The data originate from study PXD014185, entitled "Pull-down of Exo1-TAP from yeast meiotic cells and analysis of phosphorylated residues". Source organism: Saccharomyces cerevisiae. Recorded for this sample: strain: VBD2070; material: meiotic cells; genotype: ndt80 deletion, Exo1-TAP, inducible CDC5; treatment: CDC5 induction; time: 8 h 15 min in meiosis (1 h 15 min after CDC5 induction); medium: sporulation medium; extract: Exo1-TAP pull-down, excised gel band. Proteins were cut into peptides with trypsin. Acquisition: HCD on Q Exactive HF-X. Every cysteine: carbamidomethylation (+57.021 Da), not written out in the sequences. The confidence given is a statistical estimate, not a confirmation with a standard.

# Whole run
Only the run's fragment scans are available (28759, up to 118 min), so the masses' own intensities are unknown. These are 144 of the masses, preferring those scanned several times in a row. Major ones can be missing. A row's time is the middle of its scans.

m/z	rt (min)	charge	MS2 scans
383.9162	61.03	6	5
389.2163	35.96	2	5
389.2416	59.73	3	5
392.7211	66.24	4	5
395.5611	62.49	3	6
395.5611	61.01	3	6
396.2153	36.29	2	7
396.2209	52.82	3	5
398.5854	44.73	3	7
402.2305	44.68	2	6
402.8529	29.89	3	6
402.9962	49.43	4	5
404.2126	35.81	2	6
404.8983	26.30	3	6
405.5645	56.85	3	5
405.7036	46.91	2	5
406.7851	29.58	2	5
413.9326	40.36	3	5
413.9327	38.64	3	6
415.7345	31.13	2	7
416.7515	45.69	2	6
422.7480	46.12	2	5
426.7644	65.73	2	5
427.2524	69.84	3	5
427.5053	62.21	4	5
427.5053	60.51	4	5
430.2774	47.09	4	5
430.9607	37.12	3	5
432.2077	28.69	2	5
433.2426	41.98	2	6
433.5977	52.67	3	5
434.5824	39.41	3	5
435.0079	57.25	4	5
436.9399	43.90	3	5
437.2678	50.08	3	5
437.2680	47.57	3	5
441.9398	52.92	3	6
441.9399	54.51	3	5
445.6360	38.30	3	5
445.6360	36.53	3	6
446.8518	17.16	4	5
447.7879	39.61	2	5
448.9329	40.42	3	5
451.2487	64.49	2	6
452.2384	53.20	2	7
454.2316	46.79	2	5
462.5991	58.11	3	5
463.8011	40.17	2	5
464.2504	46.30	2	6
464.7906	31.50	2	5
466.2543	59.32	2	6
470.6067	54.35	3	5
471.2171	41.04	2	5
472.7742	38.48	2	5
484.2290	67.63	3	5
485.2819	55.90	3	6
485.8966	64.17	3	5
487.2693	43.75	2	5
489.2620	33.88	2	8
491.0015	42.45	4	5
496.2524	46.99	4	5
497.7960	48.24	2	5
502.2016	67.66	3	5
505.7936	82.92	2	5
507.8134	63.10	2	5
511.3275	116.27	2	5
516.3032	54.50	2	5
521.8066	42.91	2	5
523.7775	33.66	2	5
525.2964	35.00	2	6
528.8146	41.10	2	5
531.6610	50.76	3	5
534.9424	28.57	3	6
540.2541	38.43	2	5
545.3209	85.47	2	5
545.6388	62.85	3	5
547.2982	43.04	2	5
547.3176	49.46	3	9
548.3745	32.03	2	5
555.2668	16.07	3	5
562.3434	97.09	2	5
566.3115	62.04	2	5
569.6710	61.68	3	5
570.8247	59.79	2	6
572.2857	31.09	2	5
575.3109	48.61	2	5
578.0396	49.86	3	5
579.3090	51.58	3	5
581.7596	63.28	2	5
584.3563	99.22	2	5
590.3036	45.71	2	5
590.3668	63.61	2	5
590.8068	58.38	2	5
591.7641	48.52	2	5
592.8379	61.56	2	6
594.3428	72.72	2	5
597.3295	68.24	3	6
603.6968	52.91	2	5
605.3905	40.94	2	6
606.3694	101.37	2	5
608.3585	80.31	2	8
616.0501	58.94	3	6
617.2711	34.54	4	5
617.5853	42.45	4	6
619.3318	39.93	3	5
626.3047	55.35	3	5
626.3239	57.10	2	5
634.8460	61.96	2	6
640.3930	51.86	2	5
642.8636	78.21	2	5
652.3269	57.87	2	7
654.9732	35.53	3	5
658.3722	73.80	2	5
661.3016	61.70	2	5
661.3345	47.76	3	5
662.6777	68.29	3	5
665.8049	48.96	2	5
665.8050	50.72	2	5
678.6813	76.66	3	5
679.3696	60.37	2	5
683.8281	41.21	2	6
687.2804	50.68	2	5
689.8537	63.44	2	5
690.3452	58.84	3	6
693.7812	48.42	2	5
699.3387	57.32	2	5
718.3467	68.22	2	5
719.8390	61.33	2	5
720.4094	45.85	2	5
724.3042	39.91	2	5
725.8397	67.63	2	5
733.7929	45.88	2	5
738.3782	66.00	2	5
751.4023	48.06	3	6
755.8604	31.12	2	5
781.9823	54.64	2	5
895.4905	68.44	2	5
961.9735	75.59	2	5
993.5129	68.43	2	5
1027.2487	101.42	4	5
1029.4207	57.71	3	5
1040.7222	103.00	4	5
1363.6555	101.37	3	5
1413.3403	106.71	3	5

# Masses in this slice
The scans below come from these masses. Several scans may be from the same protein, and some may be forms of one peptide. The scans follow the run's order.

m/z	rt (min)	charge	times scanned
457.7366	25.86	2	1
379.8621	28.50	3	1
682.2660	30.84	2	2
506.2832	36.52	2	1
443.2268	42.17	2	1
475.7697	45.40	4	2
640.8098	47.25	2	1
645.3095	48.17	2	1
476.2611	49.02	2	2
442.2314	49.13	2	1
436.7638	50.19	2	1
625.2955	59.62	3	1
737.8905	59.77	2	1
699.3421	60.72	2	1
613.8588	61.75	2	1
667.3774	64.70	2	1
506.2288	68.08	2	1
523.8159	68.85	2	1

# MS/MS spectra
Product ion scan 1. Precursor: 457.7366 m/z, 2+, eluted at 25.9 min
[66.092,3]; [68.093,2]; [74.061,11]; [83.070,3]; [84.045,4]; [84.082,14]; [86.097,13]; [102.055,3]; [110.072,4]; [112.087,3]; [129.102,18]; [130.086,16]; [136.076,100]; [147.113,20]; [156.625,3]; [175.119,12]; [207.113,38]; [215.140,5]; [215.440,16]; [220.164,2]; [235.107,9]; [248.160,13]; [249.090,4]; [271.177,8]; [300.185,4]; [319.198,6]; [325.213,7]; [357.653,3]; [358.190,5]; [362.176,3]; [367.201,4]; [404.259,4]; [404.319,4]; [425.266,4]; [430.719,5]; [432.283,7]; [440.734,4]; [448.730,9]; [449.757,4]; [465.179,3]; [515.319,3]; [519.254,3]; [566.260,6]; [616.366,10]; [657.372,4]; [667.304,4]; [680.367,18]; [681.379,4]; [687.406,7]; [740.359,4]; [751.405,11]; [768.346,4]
Peptide: YATM(ox)LATK (prob. 0.99)
Protein: Phosphoenolpyruvate carboxykinase (ATP) (PCK1, P10963)
Ions assigned:
147.113  y1
248.160  y2
319.198  y3
432.283  y4
680.367  y6
751.405  y7
235.107  b2
667.304  b6
129.102  y1-H2O
130.086  y1-NH3
515.319  y5-CH4SO
616.366  y6-CH4SO
687.406  y7-CH4SO
367.201  y7-H2O 2+
465.179  b4-H2O
207.113  a2
448.730  precursor-H2O 2+
249.090  TM(ox) internal
362.176  TM(ox)L internal
74.061  immonium T
84.082  immonium K-NH3
86.097  immonium L/I
136.076  immonium Y

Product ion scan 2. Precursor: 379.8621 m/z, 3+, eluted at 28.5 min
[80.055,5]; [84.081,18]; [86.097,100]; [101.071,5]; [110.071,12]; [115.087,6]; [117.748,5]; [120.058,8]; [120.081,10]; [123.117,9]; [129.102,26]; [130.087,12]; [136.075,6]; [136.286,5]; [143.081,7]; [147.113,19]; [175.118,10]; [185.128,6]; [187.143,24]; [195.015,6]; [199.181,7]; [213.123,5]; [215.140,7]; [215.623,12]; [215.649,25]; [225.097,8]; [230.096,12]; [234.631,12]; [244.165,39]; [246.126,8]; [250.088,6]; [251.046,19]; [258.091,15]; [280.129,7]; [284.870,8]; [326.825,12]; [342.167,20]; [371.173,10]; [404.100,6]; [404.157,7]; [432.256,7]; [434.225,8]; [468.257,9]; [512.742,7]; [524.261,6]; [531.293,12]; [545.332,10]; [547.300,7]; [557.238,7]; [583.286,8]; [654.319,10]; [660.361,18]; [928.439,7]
Peptide: IPCLADSHPK (prob. 0.99)
Protein: Phosphoenolpyruvate carboxykinase (ATP) (PCK1, P10963)
Ions assigned:
147.113  y1
244.165  y2
468.257  y4
234.631  y4 2+
583.286  y5
654.319  y6
512.742  y9 2+
342.167  y9 3+
371.173  b3
129.102  y1-H2O
130.087  y1-NH3
557.238  PCLAD internal
84.081  immonium K-NH3
86.097  immonium L/I
110.071  immonium H

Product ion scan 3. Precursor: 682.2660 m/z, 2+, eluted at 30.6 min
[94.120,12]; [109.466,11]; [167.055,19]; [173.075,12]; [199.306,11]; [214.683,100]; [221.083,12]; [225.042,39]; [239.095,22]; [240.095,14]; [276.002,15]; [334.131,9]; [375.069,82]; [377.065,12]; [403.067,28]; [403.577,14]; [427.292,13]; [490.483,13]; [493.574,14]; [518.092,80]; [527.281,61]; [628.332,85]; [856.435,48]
Peptide: not identified

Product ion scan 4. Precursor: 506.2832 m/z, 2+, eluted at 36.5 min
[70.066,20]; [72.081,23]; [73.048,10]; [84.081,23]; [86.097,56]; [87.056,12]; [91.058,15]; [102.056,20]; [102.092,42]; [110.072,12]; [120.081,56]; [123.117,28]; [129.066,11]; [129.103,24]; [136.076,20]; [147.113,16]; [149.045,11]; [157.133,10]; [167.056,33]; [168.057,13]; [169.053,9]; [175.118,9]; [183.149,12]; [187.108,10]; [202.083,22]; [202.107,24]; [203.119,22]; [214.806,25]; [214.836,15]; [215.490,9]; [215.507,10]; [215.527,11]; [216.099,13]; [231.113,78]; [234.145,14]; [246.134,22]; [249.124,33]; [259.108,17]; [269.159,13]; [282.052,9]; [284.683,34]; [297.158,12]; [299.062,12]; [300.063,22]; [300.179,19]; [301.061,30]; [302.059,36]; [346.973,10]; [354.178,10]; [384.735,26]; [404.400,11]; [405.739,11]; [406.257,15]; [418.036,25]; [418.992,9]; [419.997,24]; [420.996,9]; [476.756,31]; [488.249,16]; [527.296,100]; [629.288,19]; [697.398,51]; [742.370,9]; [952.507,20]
Peptide: AGSVGIPGTPR (prob. 0.98)
Protein: Glycogen debranching enzyme (GDB1, Q06625)
Ions assigned:
175.118  y1
527.296  y5
697.398  y7
129.066  b2
216.099  b3
297.158  b4-H2O
354.178  b5-H2O
70.066  immonium P
72.081  immonium V
86.097  immonium L/I

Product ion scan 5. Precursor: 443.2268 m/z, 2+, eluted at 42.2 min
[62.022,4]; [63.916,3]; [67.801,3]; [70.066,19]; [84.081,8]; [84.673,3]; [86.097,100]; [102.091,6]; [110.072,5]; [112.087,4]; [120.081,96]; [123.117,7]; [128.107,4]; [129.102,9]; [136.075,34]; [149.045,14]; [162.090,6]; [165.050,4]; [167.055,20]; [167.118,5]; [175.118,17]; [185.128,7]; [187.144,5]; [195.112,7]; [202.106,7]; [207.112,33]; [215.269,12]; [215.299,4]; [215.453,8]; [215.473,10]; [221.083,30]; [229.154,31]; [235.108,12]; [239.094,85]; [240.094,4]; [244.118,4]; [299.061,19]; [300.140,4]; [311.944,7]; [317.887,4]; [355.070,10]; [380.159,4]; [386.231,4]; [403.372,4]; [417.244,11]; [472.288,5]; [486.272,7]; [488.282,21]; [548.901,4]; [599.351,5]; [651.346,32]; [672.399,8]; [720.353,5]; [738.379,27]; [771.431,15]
Peptide: FSYALER (prob. 0.95)
Protein: Glycogen debranching enzyme (GDB1, Q06625)
Ions assigned:
175.118  y1
417.244  y3
488.282  y4
651.346  y5
738.379  y6
235.108  b2
380.159  b3-H2O
207.112  a2
185.128  AL internal
86.097  immonium L/I
112.087  immonium R-NH3
120.081  immonium F
136.075  immonium Y

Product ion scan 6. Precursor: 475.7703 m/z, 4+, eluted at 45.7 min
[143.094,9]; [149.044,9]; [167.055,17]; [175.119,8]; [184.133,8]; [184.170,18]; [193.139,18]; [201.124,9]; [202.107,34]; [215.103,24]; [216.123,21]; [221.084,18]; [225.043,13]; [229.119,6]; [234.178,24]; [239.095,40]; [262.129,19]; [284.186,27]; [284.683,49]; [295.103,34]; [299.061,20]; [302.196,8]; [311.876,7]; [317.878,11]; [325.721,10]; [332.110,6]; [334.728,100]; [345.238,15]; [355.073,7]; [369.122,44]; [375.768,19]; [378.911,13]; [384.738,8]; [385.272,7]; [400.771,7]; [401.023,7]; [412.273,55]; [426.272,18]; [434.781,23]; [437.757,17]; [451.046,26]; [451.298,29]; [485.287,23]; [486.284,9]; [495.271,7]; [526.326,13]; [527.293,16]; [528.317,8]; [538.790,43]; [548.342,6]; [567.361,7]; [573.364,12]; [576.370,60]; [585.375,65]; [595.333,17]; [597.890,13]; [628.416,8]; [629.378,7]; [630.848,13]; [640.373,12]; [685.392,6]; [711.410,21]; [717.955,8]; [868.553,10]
Peptide: IRQELALSDEVTTIRR (prob. 0.90)
Protein: Phosphoenolpyruvate carboxykinase (ATP) (PCK1, P10963)
Ions assigned:
175.119  y1
437.757  y7 2+
495.271  y8 2+
538.790  y9 2+
595.333  y10 2+
630.848  y11 2+
527.293  b4
640.373  b5
711.410  b6
528.317  y4-NH3
629.378  y5-NH3

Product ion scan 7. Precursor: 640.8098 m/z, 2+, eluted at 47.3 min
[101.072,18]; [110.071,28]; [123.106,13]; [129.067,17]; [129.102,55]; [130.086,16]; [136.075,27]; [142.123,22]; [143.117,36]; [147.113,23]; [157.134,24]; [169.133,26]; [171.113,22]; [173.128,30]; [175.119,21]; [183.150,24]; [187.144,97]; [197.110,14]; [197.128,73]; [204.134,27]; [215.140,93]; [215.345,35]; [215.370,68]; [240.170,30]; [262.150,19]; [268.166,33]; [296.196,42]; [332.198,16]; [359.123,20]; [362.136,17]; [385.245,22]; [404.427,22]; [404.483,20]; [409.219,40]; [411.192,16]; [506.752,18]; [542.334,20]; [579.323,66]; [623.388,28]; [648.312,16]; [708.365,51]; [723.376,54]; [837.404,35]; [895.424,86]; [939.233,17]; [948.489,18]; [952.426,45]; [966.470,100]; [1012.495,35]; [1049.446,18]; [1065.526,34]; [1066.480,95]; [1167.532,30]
Peptide: LTNDEEGIFSR (prob. 0.99)
Protein: Condensin complex subunit 3 (YCG1, Q06680)
Ions assigned:
175.119  y1
262.150  y2
409.219  y3
579.323  y5
708.365  y6
837.404  y7
952.426  y8
1066.480  y9
1167.532  y10
215.140  b2
1049.446  y9-NH3
197.128  b2-H2O
187.144  a2

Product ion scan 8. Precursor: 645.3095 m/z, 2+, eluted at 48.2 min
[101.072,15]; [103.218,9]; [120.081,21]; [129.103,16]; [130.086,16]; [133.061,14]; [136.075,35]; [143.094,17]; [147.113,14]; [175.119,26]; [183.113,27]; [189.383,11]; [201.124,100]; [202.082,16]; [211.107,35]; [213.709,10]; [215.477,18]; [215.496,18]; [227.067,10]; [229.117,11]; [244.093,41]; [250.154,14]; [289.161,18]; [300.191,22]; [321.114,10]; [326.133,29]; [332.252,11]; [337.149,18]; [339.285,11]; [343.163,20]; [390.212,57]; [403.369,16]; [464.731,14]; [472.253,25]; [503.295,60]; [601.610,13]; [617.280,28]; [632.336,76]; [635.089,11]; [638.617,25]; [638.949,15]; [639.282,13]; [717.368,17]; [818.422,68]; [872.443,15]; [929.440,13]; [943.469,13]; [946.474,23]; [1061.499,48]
Peptide: EVDQWEITNR (prob. 0.99)
Protein: Meiosis-specific serine/threonine-protein kinase MEK1 (MEK1, P24719)
Ions assigned:
175.119  y1
289.161  y2
390.212  y3
503.295  y4
632.336  y5
818.422  y6
946.474  y7
1061.499  y8
229.117  b2
929.440  y7-NH3
464.731  y7-H2O 2+
211.107  b2-H2O
326.133  b3-H2O
201.124  a2
244.093  DQ internal
343.163  VDQ internal
101.072  immonium Q

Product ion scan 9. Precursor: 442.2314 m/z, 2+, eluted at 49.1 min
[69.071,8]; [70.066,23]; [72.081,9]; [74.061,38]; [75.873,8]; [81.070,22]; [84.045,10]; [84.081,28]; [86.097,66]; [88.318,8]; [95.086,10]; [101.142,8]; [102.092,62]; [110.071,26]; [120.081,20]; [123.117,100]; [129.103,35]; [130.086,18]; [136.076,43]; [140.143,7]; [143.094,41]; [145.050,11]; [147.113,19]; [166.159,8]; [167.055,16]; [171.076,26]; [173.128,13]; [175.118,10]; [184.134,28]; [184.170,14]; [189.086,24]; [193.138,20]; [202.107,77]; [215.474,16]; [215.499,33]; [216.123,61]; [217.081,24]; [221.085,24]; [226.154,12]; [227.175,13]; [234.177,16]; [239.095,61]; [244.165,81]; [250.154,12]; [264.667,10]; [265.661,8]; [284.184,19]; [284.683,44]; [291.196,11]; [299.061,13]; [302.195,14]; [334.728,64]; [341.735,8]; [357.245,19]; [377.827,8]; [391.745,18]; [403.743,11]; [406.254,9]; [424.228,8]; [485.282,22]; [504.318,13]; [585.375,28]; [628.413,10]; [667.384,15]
Peptide: TDYFLPK (prob. 0.98)
Protein: Nucleoporin NUP192 (NUP192, P47054)
Ions assigned:
147.113  y1
244.165  y2
357.245  y3
504.318  y4
667.384  y5
217.081  b2
129.103  y1-H2O
130.086  y1-NH3
226.154  y2-H2O
74.061  a1
189.086  a2
70.066  immonium P
84.081  immonium K-NH3
86.097  immonium L/I
120.081  immonium F
136.076  immonium Y

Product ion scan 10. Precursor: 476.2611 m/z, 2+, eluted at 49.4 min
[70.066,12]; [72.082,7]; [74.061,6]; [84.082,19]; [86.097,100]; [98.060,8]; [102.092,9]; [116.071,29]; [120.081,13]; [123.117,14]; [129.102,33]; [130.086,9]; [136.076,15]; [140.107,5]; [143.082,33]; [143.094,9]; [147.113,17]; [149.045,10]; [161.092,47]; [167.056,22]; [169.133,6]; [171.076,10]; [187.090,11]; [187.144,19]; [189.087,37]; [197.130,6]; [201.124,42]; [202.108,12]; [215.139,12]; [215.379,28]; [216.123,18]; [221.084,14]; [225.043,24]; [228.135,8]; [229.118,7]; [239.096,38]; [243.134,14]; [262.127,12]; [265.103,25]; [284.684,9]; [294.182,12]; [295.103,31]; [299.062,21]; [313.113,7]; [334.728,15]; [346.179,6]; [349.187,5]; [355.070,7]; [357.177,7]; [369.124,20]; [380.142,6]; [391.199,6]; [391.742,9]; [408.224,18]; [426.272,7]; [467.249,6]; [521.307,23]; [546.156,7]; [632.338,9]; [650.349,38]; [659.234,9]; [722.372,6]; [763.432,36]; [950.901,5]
Peptide: STIEINFK (prob. 0.99)
Protein: Phosphoenolpyruvate carboxykinase (ATP) (PCK1, P10963)
Ions assigned:
147.113  y1
294.182  y2
408.224  y3
521.307  y4
650.349  y5
763.432  y6
189.087  b2
129.102  y1-H2O
130.086  y1-NH3
391.199  y3-NH3
632.338  y5-H2O
171.076  b2-H2O
161.092  a2
357.177  EIN internal
74.061  immonium T
84.082  immonium K-NH3
86.097  immonium L/I
120.081  immonium F

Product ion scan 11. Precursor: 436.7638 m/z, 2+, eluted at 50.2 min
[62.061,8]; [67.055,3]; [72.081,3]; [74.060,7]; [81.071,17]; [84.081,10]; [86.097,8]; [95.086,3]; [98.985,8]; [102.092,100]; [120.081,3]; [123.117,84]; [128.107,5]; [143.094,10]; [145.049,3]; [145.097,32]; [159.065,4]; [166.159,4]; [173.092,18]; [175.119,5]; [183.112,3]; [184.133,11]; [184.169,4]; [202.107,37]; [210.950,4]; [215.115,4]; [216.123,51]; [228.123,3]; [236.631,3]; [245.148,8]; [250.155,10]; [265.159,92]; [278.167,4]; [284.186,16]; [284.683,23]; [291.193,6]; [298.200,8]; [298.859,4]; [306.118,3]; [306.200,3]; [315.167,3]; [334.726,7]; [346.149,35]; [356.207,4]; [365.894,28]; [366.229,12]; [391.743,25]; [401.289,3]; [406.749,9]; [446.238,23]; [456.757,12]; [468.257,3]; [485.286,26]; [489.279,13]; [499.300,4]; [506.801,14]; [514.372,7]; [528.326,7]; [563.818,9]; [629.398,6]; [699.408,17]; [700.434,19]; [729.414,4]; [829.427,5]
Peptide: TAADILLR (prob. 0.90)
Protein: Condensin complex subunit 3 (YCG1, Q06680)
Ions assigned:
175.119  y1
401.289  y3
514.372  y4
629.398  y5
700.434  y6
173.092  b2
306.200  y5-H2O 2+
74.060  a1
145.097  a2
86.097  immonium L/I

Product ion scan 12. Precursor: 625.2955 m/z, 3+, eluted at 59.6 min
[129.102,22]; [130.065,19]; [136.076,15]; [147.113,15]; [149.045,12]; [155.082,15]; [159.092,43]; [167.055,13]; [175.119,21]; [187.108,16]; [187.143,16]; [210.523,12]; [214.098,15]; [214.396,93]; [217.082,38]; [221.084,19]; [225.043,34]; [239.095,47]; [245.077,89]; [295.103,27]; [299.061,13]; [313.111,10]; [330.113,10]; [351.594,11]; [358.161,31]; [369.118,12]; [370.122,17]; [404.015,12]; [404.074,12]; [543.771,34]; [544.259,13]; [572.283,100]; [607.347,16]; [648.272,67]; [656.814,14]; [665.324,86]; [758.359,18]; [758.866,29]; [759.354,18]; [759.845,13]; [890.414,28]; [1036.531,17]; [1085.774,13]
Peptide: DEIWWGPVNKPCSER picked at isotope +1 (prob. 0.99)
Protein: Phosphoenolpyruvate carboxykinase (ATP) (PCK1, P10963)
Ions assigned:
175.119  y1
648.272  y5
890.414  y7
543.771  y9 2+
572.283  y10 2+
665.324  y11 2+
758.359  y12 2+
245.077  b2
358.161  b3
656.814  y11-NH3 2+
217.082  a2
155.082  GP internal
159.092  immonium W
758.866  y12 2+ 13C

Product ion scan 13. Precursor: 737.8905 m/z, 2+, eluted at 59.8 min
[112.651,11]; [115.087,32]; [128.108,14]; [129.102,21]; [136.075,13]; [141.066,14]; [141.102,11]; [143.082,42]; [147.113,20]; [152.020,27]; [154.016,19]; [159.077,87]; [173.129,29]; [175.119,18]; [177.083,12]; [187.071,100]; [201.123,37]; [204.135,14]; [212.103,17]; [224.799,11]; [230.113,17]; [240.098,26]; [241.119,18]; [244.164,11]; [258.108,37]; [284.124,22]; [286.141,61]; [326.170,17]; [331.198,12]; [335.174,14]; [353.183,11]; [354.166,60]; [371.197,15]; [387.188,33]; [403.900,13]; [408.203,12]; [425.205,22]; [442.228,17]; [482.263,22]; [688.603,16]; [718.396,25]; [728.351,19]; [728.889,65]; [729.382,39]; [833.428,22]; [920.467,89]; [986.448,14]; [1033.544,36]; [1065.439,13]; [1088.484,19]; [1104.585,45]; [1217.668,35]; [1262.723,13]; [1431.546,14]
Peptide: QELALSDEVTTIR (prob. 0.99)
Protein: Phosphoenolpyruvate carboxykinase (ATP) (PCK1, P10963)
Ions assigned:
175.119  y1
718.396  y6
833.428  y7
920.467  y8
1033.544  y9
1104.585  y10
1217.668  y11
258.108  b2
371.197  b3
442.228  b4
240.098  b2-H2O
353.183  b3-H2O
354.166  b3-NH3
425.205  b4-NH3
230.113  a2
728.889  precursor-H2O 2+
729.382  precursor-NH3 2+
387.188  ALSD internal

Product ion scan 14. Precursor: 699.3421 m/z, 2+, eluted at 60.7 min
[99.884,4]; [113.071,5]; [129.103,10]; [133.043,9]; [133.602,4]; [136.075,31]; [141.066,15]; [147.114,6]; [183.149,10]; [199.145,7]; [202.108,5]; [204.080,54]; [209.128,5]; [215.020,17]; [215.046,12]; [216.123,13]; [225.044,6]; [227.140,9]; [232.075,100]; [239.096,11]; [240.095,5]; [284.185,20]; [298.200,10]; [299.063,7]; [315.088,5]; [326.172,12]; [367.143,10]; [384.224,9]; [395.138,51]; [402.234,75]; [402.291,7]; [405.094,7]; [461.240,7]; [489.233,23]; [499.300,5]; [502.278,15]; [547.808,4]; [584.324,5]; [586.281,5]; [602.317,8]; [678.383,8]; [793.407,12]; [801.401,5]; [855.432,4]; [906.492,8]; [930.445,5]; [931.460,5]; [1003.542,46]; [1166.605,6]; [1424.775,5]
Peptide: CAYPIDYIPSAK (prob. 0.99)
Protein: Phosphoenolpyruvate carboxykinase (ATP) (PCK1, P10963)
Ions assigned:
147.114  y1
402.234  y4
678.383  y6
793.407  y7
906.492  y8
1003.542  y9
502.278  y9 2+
1166.605  y10
232.075  b2
395.138  b3
129.103  y1-H2O
384.224  y4-H2O
133.043  a1
204.080  a2
367.143  a3
326.172  PID internal
461.240  YIPS internal
489.233  YPID internal
602.317  PIDYI internal
136.075  immonium Y

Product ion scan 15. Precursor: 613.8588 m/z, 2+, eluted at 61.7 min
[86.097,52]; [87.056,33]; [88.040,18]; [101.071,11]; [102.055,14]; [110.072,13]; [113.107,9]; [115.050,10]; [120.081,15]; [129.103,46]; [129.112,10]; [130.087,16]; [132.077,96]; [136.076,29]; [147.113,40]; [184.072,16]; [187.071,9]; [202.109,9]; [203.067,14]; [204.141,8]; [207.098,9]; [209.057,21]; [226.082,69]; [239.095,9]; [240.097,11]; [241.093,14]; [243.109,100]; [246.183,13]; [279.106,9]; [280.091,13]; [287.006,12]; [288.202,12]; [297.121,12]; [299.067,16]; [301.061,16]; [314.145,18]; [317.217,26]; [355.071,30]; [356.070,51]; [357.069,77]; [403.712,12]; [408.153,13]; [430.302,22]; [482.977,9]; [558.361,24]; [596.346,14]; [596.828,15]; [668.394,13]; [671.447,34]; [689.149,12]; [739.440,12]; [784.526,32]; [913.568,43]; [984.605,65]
Peptide: NQAELLQLAVK (prob. 0.99)
Protein: Nucleoporin NUP192 (NUP192, P47054)
Ions assigned:
147.113  y1
246.183  y2
317.217  y3
430.302  y4
558.361  y5
671.447  y6
784.526  y7
913.568  y8
984.605  y9
243.109  b2
314.145  b3
129.103  y1-H2O
130.087  y1-NH3
226.082  b2-NH3
297.121  b3-NH3
87.056  a1
86.097  immonium L/I
101.071  immonium Q
102.055  immonium E

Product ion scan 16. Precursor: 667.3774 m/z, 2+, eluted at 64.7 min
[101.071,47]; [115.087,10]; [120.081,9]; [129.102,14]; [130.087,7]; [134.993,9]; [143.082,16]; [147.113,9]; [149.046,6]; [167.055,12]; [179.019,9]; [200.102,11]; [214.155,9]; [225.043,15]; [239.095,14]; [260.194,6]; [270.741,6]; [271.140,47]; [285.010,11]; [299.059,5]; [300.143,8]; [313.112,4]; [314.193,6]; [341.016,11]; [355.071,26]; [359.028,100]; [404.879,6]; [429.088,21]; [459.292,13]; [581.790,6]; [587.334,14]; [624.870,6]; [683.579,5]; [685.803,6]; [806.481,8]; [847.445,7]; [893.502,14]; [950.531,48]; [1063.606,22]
Peptide: AAQLGSSFIAQLK (prob. 0.99)
Protein: Ornithine aminotransferase (CAR2, P07991)
Ions assigned:
147.113  y1
260.194  y2
459.292  y4
806.481  y7
893.502  y8
950.531  y9
1063.606  y10
143.082  b2
271.140  b3
129.102  y1-H2O
130.087  y1-NH3
587.334  y11-H2O 2+
115.087  a2
101.071  immonium Q
120.081  immonium F

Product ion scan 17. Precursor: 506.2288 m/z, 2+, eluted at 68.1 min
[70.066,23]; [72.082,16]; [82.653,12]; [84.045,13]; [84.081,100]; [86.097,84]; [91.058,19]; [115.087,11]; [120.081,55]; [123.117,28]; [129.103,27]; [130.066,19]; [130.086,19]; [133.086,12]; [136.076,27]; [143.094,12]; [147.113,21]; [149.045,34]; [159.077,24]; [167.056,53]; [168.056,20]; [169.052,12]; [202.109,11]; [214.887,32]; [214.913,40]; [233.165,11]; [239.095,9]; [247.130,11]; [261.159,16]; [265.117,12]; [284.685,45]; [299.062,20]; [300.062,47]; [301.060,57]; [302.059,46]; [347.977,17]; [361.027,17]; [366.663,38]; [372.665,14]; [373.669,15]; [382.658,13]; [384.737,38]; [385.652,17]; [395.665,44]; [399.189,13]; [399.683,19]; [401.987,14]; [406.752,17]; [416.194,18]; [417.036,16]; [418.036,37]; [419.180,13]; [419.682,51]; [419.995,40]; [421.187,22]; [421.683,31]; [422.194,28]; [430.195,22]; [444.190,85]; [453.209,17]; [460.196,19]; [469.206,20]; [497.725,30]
Peptide: no reliable match

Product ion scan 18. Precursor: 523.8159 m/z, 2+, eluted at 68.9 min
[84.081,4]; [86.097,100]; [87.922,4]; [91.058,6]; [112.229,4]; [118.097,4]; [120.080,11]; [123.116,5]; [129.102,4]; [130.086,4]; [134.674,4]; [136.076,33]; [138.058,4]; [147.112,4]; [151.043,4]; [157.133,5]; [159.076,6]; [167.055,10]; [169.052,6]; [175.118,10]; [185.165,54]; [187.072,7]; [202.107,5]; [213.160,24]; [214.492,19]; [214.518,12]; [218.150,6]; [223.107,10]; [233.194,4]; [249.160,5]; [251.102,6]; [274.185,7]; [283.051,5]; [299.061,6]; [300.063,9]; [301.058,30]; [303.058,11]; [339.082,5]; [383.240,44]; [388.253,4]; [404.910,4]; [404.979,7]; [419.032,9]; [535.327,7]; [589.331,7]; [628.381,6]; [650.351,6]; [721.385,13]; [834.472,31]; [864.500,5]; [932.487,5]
Peptide: IVLADFGIAK (prob. 0.95)
Protein: Meiosis-specific serine/threonine-protein kinase MEK1 (MEK1, P24719) (or a close relative)
Ions assigned:
147.112  y1
218.150  y2
388.253  y4
535.327  y5
650.351  y6
721.385  y7
834.472  y8
213.160  b2
129.102  y1-H2O
130.086  y1-NH3
185.165  a2
159.076  AD-CO internal
187.072  AD internal
84.081  immonium K-NH3
86.097  immonium L/I
120.080  immonium F

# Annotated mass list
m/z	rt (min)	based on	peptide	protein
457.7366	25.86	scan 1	YATM(ox)LATK	PCK1
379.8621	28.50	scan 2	IPCLADSHPK	PCK1
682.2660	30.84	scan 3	unlabelled	-
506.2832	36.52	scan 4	AGSVGIPGTPR	GDB1
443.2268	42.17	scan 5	FSYALER	GDB1
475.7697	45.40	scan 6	IRQELALSDEVTTIRR	PCK1
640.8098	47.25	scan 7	LTNDEEGIFSR	YCG1
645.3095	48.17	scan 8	EVDQWEITNR	MEK1
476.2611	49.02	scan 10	STIEINFK	PCK1
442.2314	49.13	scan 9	TDYFLPK	NUP192
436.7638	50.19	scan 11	TAADILLR	YCG1
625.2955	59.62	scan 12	DEIWWGPVNKPCSER picked at isotope +1	PCK1
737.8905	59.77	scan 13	QELALSDEVTTIR	PCK1
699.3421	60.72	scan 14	CAYPIDYIPSAK	PCK1
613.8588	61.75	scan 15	NQAELLQLAVK	NUP192
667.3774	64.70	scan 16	AAQLGSSFIAQLK	CAR2
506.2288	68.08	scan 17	unlabelled	-
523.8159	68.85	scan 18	IVLADFGIAK	MEK1 (or a close relative)

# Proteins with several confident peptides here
- Scans 1, 2, 6, 10, 12, 13 and 14: 7 peptides of Phosphoenolpyruvate carboxykinase (ATP) (PCK1, P10963). These scans cover residues 20-35, 85-99, 189-196, 337-358 and 424-431 of its 549 residues.
- Scans 4 and 5: 2 peptides of Glycogen debranching enzyme (GDB1, Q06625). These scans cover residues 813-819 and 1257-1267 of its 1536 residues.
- Scans 7 and 11: 2 peptides of Condensin complex subunit 3 (YCG1, Q06680). These scans cover residues 103-113 and 768-775 of its 1035 residues.
- Scans 8 and 18: 2 peptides of Meiosis-specific serine/threonine-protein kinase MEK1 (MEK1, P24719). These scans cover residues 157-166 and 307-316 of its 497 residues. 1 of the peptides could also come from a close relative.
- Scans 9 and 15: 2 peptides of Nucleoporin NUP192 (NUP192, P47054). These scans cover residues 860-870 and 896-902 of its 1683 residues.